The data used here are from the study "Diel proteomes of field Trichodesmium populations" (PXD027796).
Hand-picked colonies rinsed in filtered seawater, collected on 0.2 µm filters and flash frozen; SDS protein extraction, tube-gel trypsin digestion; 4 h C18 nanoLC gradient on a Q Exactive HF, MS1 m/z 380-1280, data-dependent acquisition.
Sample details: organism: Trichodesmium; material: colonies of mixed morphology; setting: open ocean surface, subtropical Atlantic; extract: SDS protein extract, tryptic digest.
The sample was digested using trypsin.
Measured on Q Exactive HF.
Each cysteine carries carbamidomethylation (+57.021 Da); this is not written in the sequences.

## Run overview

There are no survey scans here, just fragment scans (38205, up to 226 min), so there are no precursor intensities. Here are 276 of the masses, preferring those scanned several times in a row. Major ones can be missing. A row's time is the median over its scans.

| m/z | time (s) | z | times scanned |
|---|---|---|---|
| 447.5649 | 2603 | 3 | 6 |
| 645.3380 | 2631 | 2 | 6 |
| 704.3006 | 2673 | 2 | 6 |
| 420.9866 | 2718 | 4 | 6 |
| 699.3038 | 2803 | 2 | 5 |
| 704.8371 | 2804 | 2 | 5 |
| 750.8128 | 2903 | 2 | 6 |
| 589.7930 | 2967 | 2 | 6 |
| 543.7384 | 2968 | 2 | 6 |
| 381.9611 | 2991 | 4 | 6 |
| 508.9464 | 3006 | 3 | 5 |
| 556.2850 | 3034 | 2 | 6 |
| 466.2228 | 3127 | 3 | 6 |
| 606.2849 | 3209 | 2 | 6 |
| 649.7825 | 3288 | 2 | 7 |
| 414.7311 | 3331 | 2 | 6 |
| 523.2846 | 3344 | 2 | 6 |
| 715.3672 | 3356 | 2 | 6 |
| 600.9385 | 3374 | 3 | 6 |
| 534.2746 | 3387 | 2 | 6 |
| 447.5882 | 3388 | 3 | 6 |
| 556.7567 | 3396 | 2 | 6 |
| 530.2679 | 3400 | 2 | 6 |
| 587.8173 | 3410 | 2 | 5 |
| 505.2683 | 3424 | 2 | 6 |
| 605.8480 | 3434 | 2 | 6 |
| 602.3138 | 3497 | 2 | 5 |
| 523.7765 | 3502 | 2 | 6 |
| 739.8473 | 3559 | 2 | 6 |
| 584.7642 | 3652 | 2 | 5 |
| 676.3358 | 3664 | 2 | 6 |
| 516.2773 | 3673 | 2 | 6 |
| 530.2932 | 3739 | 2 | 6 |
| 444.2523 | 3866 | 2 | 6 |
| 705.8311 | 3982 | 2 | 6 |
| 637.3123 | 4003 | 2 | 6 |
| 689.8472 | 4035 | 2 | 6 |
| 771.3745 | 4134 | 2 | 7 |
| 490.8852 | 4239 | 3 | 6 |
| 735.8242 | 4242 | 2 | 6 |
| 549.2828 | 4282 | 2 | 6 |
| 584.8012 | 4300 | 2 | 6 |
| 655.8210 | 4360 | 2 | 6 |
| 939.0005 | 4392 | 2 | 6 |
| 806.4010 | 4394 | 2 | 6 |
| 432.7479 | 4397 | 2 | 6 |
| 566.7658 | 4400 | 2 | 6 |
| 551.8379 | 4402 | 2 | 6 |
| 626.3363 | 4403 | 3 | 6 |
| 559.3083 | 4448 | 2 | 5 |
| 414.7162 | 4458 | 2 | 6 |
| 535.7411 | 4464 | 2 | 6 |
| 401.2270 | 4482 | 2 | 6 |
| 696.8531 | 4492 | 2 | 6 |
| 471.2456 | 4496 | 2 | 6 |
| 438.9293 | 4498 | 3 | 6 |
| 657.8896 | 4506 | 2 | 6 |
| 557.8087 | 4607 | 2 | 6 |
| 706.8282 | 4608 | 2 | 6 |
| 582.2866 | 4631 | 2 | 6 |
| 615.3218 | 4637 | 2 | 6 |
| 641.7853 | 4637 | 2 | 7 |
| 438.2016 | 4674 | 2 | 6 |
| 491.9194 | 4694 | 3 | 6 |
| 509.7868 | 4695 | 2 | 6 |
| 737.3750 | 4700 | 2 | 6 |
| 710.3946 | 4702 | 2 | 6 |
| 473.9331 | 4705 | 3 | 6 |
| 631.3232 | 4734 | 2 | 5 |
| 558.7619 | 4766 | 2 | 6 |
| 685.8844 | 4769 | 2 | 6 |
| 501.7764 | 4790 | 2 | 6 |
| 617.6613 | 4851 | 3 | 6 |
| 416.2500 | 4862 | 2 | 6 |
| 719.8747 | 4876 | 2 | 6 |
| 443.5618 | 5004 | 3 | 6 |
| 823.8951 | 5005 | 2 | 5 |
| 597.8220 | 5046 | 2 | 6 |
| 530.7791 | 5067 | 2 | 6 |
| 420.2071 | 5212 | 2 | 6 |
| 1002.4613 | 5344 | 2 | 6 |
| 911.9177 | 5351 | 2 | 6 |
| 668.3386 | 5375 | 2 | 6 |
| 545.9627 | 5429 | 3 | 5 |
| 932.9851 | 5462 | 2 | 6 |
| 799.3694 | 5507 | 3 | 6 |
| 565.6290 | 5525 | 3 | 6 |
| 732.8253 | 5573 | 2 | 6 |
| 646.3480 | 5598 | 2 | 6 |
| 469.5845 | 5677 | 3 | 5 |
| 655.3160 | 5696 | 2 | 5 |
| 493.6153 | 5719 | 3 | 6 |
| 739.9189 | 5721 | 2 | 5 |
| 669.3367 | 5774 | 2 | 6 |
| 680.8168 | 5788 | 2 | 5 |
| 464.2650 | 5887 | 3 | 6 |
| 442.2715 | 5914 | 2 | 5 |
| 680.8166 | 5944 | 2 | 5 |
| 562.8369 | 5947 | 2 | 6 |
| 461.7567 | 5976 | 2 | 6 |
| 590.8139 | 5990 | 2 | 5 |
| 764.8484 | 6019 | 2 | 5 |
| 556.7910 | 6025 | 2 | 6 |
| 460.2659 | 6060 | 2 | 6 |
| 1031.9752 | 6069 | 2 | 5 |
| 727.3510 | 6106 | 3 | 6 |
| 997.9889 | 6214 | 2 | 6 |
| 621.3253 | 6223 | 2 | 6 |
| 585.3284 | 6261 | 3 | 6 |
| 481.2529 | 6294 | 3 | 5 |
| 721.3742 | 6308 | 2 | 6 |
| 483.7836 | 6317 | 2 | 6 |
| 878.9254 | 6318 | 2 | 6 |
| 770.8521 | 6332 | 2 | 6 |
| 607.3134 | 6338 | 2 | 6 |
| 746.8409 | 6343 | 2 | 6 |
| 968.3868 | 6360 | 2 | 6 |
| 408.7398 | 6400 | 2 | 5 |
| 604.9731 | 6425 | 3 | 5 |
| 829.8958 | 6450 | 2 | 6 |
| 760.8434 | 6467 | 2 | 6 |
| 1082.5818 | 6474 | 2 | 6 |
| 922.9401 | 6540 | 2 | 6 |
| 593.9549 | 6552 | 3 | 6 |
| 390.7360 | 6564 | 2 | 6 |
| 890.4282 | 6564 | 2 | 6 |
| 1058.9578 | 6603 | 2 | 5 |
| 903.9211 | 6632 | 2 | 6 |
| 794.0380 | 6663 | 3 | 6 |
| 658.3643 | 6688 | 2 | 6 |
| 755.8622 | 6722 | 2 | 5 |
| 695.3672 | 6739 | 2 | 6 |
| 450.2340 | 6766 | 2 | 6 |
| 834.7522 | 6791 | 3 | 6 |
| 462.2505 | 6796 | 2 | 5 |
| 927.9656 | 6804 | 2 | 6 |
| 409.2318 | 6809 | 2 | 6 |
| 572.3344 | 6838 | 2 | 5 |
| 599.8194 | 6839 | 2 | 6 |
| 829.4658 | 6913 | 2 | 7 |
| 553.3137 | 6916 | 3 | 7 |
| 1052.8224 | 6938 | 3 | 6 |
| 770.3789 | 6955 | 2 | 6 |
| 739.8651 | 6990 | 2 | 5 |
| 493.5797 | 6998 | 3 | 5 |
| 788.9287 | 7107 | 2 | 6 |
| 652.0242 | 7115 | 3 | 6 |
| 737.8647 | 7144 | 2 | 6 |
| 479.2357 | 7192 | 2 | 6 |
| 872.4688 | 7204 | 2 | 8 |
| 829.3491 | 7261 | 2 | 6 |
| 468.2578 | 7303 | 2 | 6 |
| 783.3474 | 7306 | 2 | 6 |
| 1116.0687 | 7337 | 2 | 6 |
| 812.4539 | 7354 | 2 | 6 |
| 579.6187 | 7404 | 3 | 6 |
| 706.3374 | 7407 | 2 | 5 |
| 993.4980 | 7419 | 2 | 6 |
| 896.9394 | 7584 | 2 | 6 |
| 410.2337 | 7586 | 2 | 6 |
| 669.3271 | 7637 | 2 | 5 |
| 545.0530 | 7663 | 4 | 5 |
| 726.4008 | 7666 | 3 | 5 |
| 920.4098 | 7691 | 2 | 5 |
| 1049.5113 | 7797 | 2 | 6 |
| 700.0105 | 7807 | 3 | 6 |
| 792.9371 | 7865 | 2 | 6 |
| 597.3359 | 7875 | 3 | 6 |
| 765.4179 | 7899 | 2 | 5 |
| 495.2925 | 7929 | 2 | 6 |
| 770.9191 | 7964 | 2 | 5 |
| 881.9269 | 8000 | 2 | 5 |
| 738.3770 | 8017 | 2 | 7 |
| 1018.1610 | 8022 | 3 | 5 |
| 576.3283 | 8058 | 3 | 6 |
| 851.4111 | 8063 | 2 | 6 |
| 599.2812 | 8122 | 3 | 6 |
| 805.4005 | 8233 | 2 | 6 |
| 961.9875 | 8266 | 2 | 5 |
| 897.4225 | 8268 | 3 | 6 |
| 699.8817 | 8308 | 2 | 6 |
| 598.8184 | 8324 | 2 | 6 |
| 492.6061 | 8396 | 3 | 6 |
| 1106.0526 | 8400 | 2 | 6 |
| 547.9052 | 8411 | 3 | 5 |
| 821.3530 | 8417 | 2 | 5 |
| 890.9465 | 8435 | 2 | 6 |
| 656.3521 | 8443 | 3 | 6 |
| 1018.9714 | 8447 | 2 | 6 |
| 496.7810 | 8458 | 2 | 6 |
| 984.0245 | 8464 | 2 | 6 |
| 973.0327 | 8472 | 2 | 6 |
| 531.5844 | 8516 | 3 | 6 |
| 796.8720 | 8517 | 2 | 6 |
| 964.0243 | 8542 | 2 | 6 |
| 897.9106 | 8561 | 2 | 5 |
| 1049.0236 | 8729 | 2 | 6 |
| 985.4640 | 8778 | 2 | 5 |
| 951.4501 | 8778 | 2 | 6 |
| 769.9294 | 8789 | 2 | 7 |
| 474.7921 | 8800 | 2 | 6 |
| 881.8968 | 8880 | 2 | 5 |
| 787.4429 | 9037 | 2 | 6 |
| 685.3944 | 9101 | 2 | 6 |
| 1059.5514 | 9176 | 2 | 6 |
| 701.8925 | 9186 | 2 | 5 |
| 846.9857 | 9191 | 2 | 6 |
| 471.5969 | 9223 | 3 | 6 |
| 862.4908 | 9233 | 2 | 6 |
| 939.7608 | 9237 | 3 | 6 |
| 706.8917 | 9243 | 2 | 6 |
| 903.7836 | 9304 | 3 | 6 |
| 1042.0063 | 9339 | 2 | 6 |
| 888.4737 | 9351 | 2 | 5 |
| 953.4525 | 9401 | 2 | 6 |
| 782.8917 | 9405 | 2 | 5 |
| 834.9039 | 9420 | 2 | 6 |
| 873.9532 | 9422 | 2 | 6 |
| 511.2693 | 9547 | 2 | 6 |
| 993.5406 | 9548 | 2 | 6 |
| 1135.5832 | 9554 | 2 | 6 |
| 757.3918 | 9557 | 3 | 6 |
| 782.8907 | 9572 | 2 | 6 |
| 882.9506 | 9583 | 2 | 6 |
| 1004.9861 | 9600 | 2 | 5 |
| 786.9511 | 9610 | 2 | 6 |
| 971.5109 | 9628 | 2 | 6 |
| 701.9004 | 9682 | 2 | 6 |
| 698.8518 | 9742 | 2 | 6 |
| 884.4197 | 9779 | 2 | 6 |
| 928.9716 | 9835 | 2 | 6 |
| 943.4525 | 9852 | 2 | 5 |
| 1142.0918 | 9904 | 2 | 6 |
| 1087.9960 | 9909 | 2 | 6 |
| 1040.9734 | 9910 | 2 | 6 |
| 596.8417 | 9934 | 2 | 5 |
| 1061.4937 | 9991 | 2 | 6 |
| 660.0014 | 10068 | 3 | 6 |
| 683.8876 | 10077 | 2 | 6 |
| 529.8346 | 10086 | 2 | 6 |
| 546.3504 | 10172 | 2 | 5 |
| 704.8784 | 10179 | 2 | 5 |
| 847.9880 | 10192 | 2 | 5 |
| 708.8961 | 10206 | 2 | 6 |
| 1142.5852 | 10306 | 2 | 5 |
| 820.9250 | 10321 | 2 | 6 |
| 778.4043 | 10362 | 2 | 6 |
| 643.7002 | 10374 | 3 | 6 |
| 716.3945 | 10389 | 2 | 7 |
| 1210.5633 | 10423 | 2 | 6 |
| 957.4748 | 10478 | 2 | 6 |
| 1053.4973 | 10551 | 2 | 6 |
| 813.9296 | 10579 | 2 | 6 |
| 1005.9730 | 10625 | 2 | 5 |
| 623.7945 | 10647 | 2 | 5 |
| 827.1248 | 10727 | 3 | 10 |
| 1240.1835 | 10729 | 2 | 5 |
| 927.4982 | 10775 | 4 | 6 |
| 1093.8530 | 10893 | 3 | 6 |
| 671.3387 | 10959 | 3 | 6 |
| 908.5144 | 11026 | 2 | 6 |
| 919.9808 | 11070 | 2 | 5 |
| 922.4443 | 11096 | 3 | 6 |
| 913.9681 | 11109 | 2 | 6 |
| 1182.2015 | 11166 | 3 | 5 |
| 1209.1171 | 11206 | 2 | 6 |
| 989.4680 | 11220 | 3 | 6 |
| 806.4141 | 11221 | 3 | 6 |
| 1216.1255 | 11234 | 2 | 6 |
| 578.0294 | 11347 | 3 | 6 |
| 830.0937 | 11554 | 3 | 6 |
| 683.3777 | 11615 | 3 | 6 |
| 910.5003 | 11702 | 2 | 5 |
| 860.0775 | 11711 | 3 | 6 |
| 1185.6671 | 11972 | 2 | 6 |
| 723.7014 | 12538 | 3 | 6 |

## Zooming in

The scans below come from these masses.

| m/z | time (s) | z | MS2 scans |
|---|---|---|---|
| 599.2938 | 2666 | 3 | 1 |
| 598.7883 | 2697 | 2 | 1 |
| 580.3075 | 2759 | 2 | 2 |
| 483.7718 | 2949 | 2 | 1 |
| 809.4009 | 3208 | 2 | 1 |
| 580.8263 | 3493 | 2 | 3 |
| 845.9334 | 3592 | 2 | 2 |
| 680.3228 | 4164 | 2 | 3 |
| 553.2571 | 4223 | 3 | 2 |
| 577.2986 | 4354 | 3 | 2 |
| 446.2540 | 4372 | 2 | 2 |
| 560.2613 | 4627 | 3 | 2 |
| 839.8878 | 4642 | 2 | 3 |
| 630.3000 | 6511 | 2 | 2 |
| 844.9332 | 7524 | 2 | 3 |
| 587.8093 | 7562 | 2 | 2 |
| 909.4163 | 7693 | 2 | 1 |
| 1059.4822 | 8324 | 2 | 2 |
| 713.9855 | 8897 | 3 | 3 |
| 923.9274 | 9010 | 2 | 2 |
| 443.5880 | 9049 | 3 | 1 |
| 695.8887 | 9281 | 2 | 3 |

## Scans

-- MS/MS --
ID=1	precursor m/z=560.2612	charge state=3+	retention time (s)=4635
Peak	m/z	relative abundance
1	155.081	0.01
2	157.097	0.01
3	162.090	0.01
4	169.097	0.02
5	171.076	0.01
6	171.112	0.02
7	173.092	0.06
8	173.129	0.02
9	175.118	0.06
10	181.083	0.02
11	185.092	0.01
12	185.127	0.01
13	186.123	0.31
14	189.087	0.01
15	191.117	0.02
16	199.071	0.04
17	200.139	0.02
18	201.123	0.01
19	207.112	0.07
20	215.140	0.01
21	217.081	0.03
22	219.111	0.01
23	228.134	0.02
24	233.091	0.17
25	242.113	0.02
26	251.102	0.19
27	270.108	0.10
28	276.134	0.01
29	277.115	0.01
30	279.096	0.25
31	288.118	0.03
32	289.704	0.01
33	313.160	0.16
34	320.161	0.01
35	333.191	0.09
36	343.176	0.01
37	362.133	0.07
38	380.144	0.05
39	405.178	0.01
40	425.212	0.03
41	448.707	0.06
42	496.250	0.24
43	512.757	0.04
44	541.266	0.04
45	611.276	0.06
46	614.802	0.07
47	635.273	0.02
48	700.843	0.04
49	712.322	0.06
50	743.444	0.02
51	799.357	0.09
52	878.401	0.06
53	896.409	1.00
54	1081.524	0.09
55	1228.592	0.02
Peaks accounted for:
* 175.12 = y1
* 425.21 = y3
* 496.25 = y4
* 611.28 = y5
* 712.32 = y6
* 799.36 = y7
* 896.41 = y8
* 448.71 = y8 2+
* 512.76 = y9 2+
* 1081.52 = y10
* 541.27 = y10 2+
* 1228.59 = y11
* 614.80 = y11 2+
* 700.84 = y13 2+
* 279.10 = b2
* 380.14 = b3
* 878.40 = y8-H2O
* 362.13 = b3-H2O
* 251.10 = a2
* 155.08 = int TA-H2O
* 157.10 = int PS-CO
* 171.08 = int ST-H2O
* 173.09 = int TA
* 185.09 = int PS
* 186.12 = int GK
* 189.09 = int ST
* 191.12 = int AF-CO
* 199.07 = int DT-H2O
* 217.08 = int DT
* 219.11 = int AF
* 270.11 = int DTA-H2O
* 276.13 = int AFG
* 288.12 = int DTA
* 320.16 = int TAF
* 333.19 = int FGK
ID: YDTAFGKPSTDAYSR
ID confidence: 99%

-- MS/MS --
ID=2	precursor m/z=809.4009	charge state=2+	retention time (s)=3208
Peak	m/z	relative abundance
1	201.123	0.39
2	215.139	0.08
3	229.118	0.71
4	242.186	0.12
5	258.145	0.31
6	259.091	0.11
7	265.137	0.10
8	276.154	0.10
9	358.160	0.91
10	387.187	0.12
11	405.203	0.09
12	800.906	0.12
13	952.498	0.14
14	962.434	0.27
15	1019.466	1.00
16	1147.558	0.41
Peaks accounted for:
* 276.15 = y2
* 405.20 = y3
* 962.43 = y8
* 1019.47 = y9
* 1147.56 = y10
* 229.12 = b2
* 358.16 = b3
* 258.15 = y2-H2O
* 387.19 = y3-H2O
* 952.50 = b9-H2O
* 201.12 = a2
* 242.19 = int LK
* 259.09 = int EE
ID: VEELKGSLNNEEEK
ID confidence: 99%

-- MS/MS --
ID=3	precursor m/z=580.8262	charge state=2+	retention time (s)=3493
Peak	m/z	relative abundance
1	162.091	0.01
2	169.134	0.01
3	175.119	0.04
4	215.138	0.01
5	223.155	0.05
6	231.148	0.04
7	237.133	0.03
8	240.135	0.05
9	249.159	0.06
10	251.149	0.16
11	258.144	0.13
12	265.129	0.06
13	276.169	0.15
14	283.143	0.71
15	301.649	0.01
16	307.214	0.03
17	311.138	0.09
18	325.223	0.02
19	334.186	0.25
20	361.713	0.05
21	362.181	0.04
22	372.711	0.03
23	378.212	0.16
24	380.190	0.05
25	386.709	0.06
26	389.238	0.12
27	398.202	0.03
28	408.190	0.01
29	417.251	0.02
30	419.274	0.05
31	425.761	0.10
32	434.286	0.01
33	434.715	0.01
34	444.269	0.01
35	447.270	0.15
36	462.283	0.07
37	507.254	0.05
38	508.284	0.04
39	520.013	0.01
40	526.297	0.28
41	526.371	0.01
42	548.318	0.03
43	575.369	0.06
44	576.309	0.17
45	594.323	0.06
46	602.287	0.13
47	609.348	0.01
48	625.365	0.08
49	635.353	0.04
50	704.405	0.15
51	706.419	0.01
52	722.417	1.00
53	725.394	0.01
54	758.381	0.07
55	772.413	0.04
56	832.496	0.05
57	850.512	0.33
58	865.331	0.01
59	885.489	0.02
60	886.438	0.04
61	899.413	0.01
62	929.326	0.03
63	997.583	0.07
Peaks accounted for:
* 389.24 = y3
* 526.30 = y4
* 625.37 = y5
* 722.42 = y6
* 361.71 = y6 2+
* 850.51 = y7
* 425.76 = y7 2+
* 997.58 = y8
* 311.14 = b2
* 635.35 = b5
* 772.41 = b6
* 386.71 = b6 2+
* 885.49 = b7
* 258.14 = y2-H2O
* 508.28 = y4-H2O
* 704.41 = y6-H2O
* 832.50 = y7-H2O
* 417.25 = y7-NH3 2+
* 283.14 = a2
* 223.16 = int HL-CO
* 237.13 = int VH
* 251.15 = int HL
* 276.17 = int FK
* 325.22 = int KPV
* 334.19 = int PVH
* 362.18 = int HLE-H2O
* 380.19 = int HLE
* 447.27 = int PVHL
* 462.28 = int KPVH
* 576.31 = int PVHLE
ID: YFKPVHLEK
ID confidence: 99%

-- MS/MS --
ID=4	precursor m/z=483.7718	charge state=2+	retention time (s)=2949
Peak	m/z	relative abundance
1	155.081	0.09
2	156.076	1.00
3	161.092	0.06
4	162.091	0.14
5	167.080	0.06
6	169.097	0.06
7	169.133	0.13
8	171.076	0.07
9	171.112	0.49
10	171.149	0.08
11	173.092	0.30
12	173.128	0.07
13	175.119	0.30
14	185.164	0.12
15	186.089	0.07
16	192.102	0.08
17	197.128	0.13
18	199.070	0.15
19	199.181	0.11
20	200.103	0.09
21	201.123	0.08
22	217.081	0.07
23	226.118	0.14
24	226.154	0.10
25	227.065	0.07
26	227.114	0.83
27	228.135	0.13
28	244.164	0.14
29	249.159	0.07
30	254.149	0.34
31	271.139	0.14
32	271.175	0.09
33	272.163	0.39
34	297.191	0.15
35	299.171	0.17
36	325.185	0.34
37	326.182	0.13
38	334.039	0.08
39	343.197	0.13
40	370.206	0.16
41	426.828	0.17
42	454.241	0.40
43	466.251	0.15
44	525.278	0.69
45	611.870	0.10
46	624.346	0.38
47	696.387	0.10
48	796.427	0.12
Peaks accounted for:
* 156.08 = y1
* 227.11 = y2
* 326.18 = y3
* 454.24 = y5
* 525.28 = y6
* 624.35 = y7
* 796.43 = y9
* 171.11 = b2
* 272.16 = b3
* 343.20 = b4
* 254.15 = b3-H2O
* 325.19 = b4-H2O
* 244.16 = a3
* 155.08 = int AT-H2O
* 173.09 = int AT
* 200.10 = int AGA
* 228.14 = int VAG
* 299.17 = int AVAG
ID: VATAVAGAVAH
ID confidence: 99%

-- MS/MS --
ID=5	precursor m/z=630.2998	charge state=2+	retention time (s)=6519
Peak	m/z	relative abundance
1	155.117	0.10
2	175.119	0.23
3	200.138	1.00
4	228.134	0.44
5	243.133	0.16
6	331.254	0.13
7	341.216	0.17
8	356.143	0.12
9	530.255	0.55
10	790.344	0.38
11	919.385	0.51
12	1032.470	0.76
Peaks accounted for:
* 175.12 = y1
* 530.26 = y4
* 790.34 = y6
* 919.39 = y7
* 1032.47 = y8
* 228.13 = b2
* 341.22 = b3
* 200.14 = a2
* 243.13 = int LE
* 356.14 = int EPE
ID: NLLEMEPEER
ID confidence: 99%

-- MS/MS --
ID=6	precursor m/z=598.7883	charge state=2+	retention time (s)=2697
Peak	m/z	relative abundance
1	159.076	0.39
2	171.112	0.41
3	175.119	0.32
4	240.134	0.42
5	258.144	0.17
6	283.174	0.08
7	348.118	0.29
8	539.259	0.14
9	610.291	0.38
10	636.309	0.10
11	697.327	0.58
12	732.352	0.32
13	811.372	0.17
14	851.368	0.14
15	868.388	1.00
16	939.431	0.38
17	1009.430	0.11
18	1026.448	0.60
Peaks accounted for:
* 175.12 = y1
* 539.26 = y4
* 610.29 = y5
* 697.33 = y6
* 811.37 = y7
* 868.39 = y8
* 939.43 = y9
* 1026.45 = y10
* 171.11 = b2
* 258.14 = b3
* 851.37 = y8-NH3
* 1009.43 = y10-NH3
* 240.13 = b3-H2O
* 159.08 = int SA
ID: GISAGNSANSYR
ID confidence: 99%

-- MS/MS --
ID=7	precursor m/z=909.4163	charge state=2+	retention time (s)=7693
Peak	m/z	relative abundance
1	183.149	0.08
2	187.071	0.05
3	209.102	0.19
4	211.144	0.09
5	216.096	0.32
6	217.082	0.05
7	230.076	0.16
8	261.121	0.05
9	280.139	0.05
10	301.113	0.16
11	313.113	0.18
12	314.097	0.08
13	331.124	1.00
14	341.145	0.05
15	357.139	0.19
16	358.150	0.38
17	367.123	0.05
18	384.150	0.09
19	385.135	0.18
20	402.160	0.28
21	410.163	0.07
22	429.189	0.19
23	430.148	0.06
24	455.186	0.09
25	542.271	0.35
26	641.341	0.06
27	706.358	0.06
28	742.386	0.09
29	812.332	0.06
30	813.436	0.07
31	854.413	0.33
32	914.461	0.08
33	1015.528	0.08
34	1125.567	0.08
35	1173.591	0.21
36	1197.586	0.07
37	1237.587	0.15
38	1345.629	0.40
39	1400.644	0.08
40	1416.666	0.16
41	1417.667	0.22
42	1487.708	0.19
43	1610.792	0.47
Peaks accounted for:
* 358.15 = y3
* 429.19 = y4
* 542.27 = y5
* 641.34 = y6
* 742.39 = y7
* 813.44 = y8
* 914.46 = y9
* 1015.53 = y10
* 1173.59 = y12
* 1345.63 = y14
* 1416.67 = y15
* 1487.71 = y16
* 216.10 = b2
* 331.12 = b3
* 402.16 = b4
* 313.11 = b3-H2O
* 314.10 = b3-NH3
* 384.15 = b4-H2O
* 385.14 = b4-NH3
* 455.19 = b5-H2O
* 187.07 = int DA
* 209.10 = int AH
* 230.08 = int ND
* 280.14 = int AHA
* 301.11 = int NDA
* 1417.67 = y15 M+1
ID: TNDAAGDGTTTATVLAHAM
ID confidence: 99%

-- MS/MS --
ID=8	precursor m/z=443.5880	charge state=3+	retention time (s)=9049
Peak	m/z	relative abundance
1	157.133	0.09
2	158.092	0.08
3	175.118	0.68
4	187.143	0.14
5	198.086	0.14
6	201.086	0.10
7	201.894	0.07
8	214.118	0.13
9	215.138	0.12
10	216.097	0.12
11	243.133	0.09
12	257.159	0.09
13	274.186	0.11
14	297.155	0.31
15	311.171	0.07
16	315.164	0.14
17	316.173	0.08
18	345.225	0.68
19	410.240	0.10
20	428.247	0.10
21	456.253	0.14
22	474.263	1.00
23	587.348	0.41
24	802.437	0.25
Peaks accounted for:
* 175.12 = y1
* 274.19 = y2
* 345.23 = y3
* 474.26 = y4
* 587.35 = y5
* 802.44 = y8
* 214.12 = b2
* 315.16 = b3
* 428.25 = b4
* 158.09 = y1-NH3
* 257.16 = y2-NH3
* 456.25 = y4-H2O
* 297.16 = b3-H2O
* 410.24 = b4-H2O
* 187.14 = int TL-CO
* 198.09 = int NT-H2O
* 201.09 = int EA
* 215.14 = int TL
* 216.10 = int NT
* 243.13 = int LE
ID: VNTLVGSALEAVR
ID confidence: 99%

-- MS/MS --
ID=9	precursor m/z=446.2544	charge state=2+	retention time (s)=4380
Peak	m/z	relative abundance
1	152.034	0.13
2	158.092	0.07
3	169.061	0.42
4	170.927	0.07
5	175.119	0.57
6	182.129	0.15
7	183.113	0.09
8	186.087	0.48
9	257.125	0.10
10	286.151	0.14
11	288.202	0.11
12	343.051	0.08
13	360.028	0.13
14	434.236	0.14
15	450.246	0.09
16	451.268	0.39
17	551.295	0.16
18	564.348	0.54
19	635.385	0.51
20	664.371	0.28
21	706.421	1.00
Peaks accounted for:
* 175.12 = y1
* 288.20 = y2
* 451.27 = y3
* 564.35 = y4
* 635.39 = y5
* 706.42 = y6
* 186.09 = b2
* 257.13 = b3
* 434.24 = y3-NH3
* 169.06 = b2-NH3
* 158.09 = a2
ID: GQAALYLR
ID confidence: 99%

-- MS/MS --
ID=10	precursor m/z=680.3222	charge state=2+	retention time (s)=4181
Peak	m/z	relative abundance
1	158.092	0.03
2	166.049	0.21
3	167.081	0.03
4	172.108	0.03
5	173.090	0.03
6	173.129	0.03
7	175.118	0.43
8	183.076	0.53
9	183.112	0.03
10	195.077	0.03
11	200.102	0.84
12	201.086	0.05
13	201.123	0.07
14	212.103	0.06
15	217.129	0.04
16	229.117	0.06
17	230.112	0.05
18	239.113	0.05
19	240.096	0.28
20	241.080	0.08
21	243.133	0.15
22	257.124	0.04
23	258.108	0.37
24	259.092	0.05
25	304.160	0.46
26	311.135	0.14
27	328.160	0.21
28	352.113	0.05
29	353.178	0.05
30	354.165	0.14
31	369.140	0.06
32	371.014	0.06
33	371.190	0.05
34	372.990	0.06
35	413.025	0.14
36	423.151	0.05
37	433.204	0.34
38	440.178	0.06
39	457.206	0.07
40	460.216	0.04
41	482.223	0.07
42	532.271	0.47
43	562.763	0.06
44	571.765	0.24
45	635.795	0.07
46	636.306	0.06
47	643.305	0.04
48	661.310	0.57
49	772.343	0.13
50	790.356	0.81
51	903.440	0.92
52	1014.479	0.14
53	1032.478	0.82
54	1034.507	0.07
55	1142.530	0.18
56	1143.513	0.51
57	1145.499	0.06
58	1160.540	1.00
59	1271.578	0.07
Peaks accounted for:
* 175.12 = y1
* 532.27 = y4
* 661.31 = y5
* 790.36 = y6
* 903.44 = y7
* 1032.48 = y8
* 1160.54 = y9
* 200.10 = b2
* 328.16 = b3
* 457.21 = b4
* 158.09 = y1-NH3
* 643.31 = y5-H2O
* 772.34 = y6-H2O
* 1014.48 = y8-H2O
* 1142.53 = y9-H2O
* 1143.51 = y9-NH3
* 571.77 = y9-H2O 2+
* 1271.58 = y10-NH3
* 635.80 = y10-H2O 2+
* 183.08 = b2-NH3
* 311.14 = b3-NH3
* 440.18 = b4-NH3
* 172.11 = a2
* 173.09 = int EA-CO
* 201.09 = int EA
* 230.11 = int QE-CO
* 240.10 = int QE-H2O
* 241.08 = int EE-H2O
* 243.13 = int EL
* 257.12 = int QQ
* 258.11 = int QE
* 259.09 = int EE
* 353.18 = int QEL-H2O
* 371.19 = int QEL
ID: AQQELEEAE[+14.0157]E[+14.0157]R
ID confidence: 75%
Close rivals: AQQELEE[+14.0157]AE[+14.0157]ER, 10%; something else, 15%

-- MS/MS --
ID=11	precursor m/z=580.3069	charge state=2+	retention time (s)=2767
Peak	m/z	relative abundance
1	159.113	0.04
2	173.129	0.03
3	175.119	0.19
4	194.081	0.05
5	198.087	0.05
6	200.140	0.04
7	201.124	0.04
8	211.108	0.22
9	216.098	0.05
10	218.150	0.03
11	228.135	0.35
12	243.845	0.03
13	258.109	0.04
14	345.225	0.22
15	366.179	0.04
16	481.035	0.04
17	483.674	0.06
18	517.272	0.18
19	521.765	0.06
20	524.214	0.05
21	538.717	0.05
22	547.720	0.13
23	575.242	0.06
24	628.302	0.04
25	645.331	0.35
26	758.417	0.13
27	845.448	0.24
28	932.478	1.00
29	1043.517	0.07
Peaks accounted for:
* 175.12 = y1
* 345.23 = y3
* 517.27 = y5
* 645.33 = y6
* 758.42 = y7
* 845.45 = y8
* 932.48 = y9
* 228.14 = b2
* 628.30 = y6-NH3
* 1043.52 = y10-NH3
* 521.77 = y10-H2O 2+
* 211.11 = b2-NH3
* 200.14 = a2
* 173.13 = int SI-CO
* 198.09 = int QS-H2O
* 201.12 = int SI
* 216.10 = int QS
ID: VQSSIQGDAVR
ID confidence: 99%

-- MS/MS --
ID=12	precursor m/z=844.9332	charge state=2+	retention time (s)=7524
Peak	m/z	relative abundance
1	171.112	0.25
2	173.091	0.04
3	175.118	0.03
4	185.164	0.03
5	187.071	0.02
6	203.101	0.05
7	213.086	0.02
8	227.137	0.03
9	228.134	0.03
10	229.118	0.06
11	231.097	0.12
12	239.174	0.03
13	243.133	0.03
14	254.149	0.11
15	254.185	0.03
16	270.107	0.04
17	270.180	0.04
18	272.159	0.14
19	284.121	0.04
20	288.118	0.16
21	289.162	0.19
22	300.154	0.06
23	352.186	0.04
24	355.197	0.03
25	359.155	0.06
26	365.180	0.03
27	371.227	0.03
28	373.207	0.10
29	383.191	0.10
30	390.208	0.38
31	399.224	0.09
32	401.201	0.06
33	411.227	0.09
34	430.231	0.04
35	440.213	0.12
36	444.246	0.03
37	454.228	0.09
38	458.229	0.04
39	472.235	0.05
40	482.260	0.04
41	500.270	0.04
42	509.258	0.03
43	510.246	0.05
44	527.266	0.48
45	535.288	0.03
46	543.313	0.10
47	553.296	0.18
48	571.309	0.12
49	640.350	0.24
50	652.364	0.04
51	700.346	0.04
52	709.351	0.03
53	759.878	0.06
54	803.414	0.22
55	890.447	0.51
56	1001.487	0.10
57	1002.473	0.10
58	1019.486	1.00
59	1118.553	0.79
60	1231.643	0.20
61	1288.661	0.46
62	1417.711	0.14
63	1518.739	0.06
Peaks accounted for:
* 175.12 = y1
* 289.16 = y3
* 390.21 = y4
* 527.27 = y5
* 640.35 = y6
* 803.41 = y7
* 890.45 = y8
* 1019.49 = y9
* 510.25 = y9 2+
* 1118.55 = y10
* 1231.64 = y11
* 1288.66 = y12
* 1417.71 = y13
* 709.35 = y13 2+
* 1518.74 = y14
* 759.88 = y14 2+
* 171.11 = b2
* 272.16 = b3
* 401.20 = b4
* 571.31 = b6
* 509.26 = y5-H2O
* 1001.49 = y9-H2O
* 700.35 = y13-H2O 2+
* 254.15 = b3-H2O
* 383.19 = b4-H2O
* 440.21 = b5-H2O
* 553.30 = b6-H2O
* 652.36 = b7-H2O
* 373.21 = a4
* 543.31 = a6
* 173.09 = int AT
* 187.07 = int EG
* 203.10 = int TE-CO
* 213.09 = int TE-H2O
* 229.12 = int VE
* 231.10 = int TE
* 270.11 = int TEG-H2O
* 270.18 = int GLV
* 288.12 = int TEG
* 300.15 = int EGL
* 359.16 = int ATEG
* 399.22 = int EGLV
ID: VATEGLVESYIHTGGR
ID confidence: 99%

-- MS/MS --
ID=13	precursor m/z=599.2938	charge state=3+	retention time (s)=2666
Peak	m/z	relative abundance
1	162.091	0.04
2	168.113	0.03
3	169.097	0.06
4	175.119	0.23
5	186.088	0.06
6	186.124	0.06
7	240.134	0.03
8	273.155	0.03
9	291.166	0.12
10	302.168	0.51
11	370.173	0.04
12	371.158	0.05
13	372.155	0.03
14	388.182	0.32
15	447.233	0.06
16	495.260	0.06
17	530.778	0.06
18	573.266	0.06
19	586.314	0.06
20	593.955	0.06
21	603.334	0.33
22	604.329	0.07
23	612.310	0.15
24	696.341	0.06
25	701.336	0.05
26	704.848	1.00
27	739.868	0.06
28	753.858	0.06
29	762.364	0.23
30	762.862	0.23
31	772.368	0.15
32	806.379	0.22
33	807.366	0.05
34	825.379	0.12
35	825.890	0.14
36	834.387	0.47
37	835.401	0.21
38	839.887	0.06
Peaks accounted for:
* 175.12 = y1
* 603.33 = y5
* 302.17 = y5 2+
* 495.26 = y9 2+
* 530.78 = y10 2+
* 612.31 = y11 2+
* 704.85 = y13 2+
* 762.36 = y14 2+
* 834.39 = y16 2+
* 186.12 = b2
* 273.16 = b3
* 388.18 = b4
* 573.27 = b6
* 807.37 = b8
* 586.31 = y5-NH3
* 701.34 = y6-NH3
* 772.37 = y7-NH3
* 696.34 = y13-NH3 2+
* 753.86 = y14-NH3 2+
* 825.38 = y16-H2O 2+
* 168.11 = b2-H2O
* 169.10 = b2-NH3
* 370.17 = b4-H2O
* 371.16 = b4-NH3
* 186.09 = int GQ
* 762.86 = y14 2+ M+1
ID: KGSN[+0.9840]GQYATVADSANRR
ID confidence: 99%

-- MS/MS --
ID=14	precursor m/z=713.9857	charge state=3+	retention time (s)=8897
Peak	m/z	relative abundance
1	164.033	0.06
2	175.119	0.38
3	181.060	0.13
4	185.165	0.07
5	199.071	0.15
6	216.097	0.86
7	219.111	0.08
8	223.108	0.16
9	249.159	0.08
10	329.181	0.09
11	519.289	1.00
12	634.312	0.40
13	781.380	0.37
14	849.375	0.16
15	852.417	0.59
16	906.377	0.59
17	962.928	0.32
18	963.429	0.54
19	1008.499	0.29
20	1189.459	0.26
Peaks accounted for:
* 175.12 = y1
* 519.29 = y5
* 634.31 = y6
* 781.38 = y7
* 852.42 = y8
* 1008.50 = y10
* 906.38 = y17 2+
* 962.93 = y18 2+
* 216.10 = b2
* 329.18 = b3
* 1189.46 = b11
* 199.07 = b2-NH3
* 219.11 = int AF
* 963.43 = y18 2+ M+1
ID: SQIDESSFTDGVAFDGSSIR, carrying a sodium ion in place of a proton (+21.982 Da) at an undetermined site
ID confidence: 40%
Close rivals: something else, 60%

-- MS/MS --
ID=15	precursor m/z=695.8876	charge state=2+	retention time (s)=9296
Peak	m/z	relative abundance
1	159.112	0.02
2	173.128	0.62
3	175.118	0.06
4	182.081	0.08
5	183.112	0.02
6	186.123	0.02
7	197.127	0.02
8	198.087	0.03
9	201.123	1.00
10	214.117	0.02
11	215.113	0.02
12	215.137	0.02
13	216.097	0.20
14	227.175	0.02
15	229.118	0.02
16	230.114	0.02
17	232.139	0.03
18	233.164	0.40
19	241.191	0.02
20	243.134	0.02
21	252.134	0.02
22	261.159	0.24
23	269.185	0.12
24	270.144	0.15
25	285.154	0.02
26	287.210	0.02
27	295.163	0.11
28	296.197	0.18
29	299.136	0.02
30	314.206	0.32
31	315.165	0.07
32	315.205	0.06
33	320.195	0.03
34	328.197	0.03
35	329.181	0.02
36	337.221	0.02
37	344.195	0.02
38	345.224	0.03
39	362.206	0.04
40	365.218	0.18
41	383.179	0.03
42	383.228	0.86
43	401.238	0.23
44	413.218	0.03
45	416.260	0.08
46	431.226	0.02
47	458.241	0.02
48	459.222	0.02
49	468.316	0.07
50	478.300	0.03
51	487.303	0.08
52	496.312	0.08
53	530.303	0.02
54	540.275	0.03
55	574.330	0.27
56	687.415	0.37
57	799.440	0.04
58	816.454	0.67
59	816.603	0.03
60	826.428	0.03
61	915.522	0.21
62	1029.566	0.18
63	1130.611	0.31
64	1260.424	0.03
Peaks accounted for:
* 175.12 = y1
* 232.14 = y2
* 345.22 = y3
* 416.26 = y4
* 574.33 = y6
* 687.42 = y7
* 816.45 = y8
* 915.52 = y9
* 1029.57 = y10
* 1130.61 = y11
* 261.16 = b2
* 362.21 = b3
* 215.11 = y2-NH3
* 328.20 = y3-NH3
* 344.20 = b3-H2O
* 458.24 = b4-H2O
* 459.22 = b4-NH3
* 233.16 = a2
* 230.11 = int SAA
* 315.17 = int TNV
* 329.18 = int LTN
ID: FLTNVELSAALGR
ID confidence: 99%

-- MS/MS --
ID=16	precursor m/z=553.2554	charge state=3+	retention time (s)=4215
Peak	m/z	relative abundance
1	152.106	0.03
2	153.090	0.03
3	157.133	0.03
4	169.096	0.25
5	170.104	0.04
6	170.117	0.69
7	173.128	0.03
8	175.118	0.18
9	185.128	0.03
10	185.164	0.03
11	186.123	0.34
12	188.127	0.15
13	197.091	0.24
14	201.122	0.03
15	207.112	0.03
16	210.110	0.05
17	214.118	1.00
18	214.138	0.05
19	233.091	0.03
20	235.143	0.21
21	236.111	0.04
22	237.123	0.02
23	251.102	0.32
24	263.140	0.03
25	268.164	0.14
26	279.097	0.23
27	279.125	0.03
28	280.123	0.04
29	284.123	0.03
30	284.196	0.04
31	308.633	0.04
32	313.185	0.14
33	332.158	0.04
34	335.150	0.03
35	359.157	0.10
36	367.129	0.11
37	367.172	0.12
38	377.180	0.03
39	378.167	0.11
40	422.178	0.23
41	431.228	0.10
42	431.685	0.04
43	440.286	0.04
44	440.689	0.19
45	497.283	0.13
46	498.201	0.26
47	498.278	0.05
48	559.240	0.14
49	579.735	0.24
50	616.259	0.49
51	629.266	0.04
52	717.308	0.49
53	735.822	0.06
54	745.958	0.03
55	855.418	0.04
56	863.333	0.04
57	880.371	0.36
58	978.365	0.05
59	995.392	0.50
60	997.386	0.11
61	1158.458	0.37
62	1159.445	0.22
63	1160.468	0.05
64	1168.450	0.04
Peaks accounted for: none made
ID: unknown

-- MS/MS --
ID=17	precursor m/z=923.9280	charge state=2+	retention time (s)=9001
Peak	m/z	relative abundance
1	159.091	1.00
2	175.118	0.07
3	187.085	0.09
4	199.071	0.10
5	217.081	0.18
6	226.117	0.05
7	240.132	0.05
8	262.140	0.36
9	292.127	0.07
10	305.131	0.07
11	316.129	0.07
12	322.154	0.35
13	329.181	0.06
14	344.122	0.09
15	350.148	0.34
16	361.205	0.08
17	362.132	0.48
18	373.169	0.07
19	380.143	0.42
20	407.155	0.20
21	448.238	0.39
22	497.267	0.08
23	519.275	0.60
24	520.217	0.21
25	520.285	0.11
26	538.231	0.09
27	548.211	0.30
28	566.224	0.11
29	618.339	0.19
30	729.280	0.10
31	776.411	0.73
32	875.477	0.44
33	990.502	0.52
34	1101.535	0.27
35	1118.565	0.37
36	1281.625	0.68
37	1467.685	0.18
Peaks accounted for:
* 262.14 = y2
* 361.21 = y3
* 448.24 = y4
* 519.28 = y5
* 618.34 = y6
* 776.41 = y8
* 875.48 = y9
* 990.50 = y10
* 1118.57 = y11
* 1281.63 = y12
* 1467.69 = y13
* 217.08 = b2
* 380.14 = b3
* 566.22 = b4
* 729.28 = b5
* 1101.54 = y11-NH3
* 199.07 = b2-H2O
* 362.13 = b3-H2O
* 548.21 = b4-H2O
* 292.13 = int YQ
* 322.15 = int YW-CO
* 329.18 = int GTVA
* 350.15 = int YW
* 373.17 = int DVGT
* 407.16 = int YQD
* 159.09 = imm. W
ID: ESYWYQDVGTVASVDK
ID confidence: 99%

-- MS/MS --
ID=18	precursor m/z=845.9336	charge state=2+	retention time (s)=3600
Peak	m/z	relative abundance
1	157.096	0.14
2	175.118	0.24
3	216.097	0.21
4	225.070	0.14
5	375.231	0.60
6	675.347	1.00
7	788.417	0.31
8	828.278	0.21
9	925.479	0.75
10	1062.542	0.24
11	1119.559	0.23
Peaks accounted for:
* 175.12 = y1
* 375.23 = y3
* 675.35 = y6
* 788.42 = y7
* 925.48 = y8
* 1062.54 = y9
* 1119.56 = y10
* 157.10 = b2
* 216.10 = int SQ
ID: GVSQSLGHHIANDTVR
ID confidence: 99%

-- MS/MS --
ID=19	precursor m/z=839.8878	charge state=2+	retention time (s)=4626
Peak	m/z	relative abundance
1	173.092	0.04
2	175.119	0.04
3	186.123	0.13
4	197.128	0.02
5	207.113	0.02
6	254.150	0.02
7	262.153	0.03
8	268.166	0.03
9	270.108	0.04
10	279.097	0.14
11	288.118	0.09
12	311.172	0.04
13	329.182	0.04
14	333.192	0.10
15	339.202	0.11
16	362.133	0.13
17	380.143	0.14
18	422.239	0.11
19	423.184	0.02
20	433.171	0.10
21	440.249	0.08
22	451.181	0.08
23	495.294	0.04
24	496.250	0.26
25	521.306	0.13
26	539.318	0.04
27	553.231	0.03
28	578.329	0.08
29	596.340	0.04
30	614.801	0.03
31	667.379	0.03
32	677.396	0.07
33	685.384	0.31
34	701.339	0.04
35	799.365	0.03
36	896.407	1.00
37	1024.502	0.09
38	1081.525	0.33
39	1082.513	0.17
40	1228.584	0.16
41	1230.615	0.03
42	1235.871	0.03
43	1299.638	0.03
The same neutral mass as scan 1, at another charge and at about the same time. Recurring here: that scan's b3, y1, y4, y7, y8, y10, y11 and y11 2+.
Peaks accounted for:
* 175.12 = y1
* 262.15 = y2
* 496.25 = y4
* 799.37 = y7
* 896.41 = y8
* 1024.50 = y9
* 1081.53 = y10
* 1228.58 = y11
* 614.80 = y11 2+
* 1299.64 = y12
* 279.10 = b2
* 380.14 = b3
* 451.18 = b4
* 362.13 = b3-H2O
* 433.17 = b4-H2O
* 423.18 = a4
* 173.09 = int TA
* 186.12 = int GK
* 270.11 = int DTA-H2O
* 288.12 = int DTA
* 333.19 = int FGK
ID: YDTAFGKPSTDAYSR
ID confidence: 99%

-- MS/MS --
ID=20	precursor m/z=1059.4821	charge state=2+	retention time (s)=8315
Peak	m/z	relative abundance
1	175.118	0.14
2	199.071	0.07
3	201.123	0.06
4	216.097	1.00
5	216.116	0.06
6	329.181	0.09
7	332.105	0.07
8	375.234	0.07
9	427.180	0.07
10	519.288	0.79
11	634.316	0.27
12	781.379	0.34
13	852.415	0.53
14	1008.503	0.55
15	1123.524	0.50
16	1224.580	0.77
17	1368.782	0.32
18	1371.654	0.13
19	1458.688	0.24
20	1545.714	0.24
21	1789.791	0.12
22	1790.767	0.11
Peaks accounted for:
* 175.12 = y1
* 375.23 = y3
* 519.29 = y5
* 634.32 = y6
* 781.38 = y7
* 852.42 = y8
* 1008.50 = y10
* 1123.52 = y11
* 1224.58 = y12
* 1371.65 = y13
* 1458.69 = y14
* 1545.71 = y15
* 1789.79 = y17
* 216.10 = b2
* 329.18 = b3
* 199.07 = b2-NH3
* 427.18 = b4-NH3
* 201.12 = int SI
* 332.11 = int DES
ID: SQIDESSFTDGVAFDGSSIR
ID confidence: 99%

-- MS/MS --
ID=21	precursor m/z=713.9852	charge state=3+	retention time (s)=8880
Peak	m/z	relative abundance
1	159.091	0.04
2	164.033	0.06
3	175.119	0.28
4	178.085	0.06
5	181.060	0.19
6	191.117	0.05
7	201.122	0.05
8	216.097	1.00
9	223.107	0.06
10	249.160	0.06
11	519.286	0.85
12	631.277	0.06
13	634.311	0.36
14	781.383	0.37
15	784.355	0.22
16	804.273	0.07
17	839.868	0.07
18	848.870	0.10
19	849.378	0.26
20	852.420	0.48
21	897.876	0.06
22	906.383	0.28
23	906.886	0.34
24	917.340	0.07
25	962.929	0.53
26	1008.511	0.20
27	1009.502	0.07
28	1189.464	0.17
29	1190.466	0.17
Compared with scan 20, the neutral mass is about 21.98 Da heavier. Recurring here: that scan's b2, y1, y5, y6, y7, y8 and y10.
Peaks accounted for:
* 175.12 = y1
* 519.29 = y5
* 634.31 = y6
* 781.38 = y7
* 852.42 = y8
* 1008.51 = y10
* 784.36 = y15 2+
* 848.87 = y16 2+
* 906.38 = y17 2+
* 962.93 = y18 2+
* 216.10 = b2
* 1189.46 = b11
* 839.87 = y16-H2O 2+
* 897.88 = y17-NH3 2+
* 201.12 = int SI
* 906.89 = y17 2+ M+1
* 1190.47 = b11 M+1
ID: SQIDESSFTDGVAFDGSSIR + a sodium ion in place of a proton (+21.982 Da) (site open)
ID confidence: 90%

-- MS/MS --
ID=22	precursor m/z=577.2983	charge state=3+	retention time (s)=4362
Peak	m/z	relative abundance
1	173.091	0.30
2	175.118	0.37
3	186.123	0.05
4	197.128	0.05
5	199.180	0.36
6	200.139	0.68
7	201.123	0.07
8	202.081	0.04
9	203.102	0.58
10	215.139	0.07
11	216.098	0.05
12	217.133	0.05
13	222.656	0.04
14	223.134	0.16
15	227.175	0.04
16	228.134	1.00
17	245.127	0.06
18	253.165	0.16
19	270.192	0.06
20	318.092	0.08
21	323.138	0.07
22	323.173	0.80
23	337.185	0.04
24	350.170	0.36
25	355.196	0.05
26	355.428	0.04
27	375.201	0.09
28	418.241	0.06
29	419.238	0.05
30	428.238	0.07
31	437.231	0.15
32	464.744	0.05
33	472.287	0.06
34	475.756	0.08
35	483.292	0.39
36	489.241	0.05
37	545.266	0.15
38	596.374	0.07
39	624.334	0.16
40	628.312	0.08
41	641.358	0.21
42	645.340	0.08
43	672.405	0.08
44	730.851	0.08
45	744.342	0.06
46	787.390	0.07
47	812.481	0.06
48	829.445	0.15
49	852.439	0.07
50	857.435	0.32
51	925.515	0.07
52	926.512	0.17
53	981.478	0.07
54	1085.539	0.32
Peaks accounted for: none made
ID: no peptide assigned

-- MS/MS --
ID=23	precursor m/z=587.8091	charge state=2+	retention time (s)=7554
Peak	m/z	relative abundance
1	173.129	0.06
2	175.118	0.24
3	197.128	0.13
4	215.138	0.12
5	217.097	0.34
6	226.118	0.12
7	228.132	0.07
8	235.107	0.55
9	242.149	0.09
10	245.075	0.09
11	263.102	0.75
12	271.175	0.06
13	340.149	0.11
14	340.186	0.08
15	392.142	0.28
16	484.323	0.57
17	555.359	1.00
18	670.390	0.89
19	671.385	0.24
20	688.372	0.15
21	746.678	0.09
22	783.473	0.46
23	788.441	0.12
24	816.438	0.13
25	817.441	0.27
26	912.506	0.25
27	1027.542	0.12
Peaks accounted for:
* 175.12 = y1
* 484.32 = y4
* 555.36 = y5
* 670.39 = y6
* 783.47 = y7
* 912.51 = y8
* 1027.54 = y9
* 263.10 = b2
* 392.14 = b3
* 271.18 = y2-NH3
* 235.11 = a2
* 197.13 = int PV
* 245.08 = int DE
ID: FDELDAPVLR
ID confidence: 98%

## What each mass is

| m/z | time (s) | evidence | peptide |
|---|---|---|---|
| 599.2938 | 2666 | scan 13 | KGSN[+0.9840]GQYATVADSANRR |
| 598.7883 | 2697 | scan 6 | GISAGNSANSYR |
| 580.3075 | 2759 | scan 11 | VQSSIQGDAVR |
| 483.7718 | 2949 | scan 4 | VATAVAGAVAH |
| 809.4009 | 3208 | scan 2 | VEELKGSLNNEEEK |
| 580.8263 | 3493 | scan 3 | YFKPVHLEK |
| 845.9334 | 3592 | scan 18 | GVSQSLGHHIANDTVR |
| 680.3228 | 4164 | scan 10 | AQQELEEAE[+14.0157]E[+14.0157]R (site uncertain) |
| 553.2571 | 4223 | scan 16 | no label |
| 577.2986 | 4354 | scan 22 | no label |
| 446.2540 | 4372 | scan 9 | GQAALYLR |
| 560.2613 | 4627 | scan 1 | YDTAFGKPSTDAYSR |
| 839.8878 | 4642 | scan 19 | YDTAFGKPSTDAYSR |
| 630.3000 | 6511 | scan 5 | NLLEMEPEER |
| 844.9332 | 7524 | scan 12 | VATEGLVESYIHTGGR |
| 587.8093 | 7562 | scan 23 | FDELDAPVLR |
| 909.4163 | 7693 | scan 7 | TNDAAGDGTTTATVLAHAM |
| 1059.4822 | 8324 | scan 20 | SQIDESSFTDGVAFDGSSIR |
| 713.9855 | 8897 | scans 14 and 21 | SQIDESSFTDGVAFDGSSIR plus a sodium ion in place of a proton (+21.982 Da), site not determined |
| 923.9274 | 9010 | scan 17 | ESYWYQDVGTVASVDK |
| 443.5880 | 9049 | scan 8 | VNTLVGSALEAVR |
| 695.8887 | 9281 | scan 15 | FLTNVELSAALGR |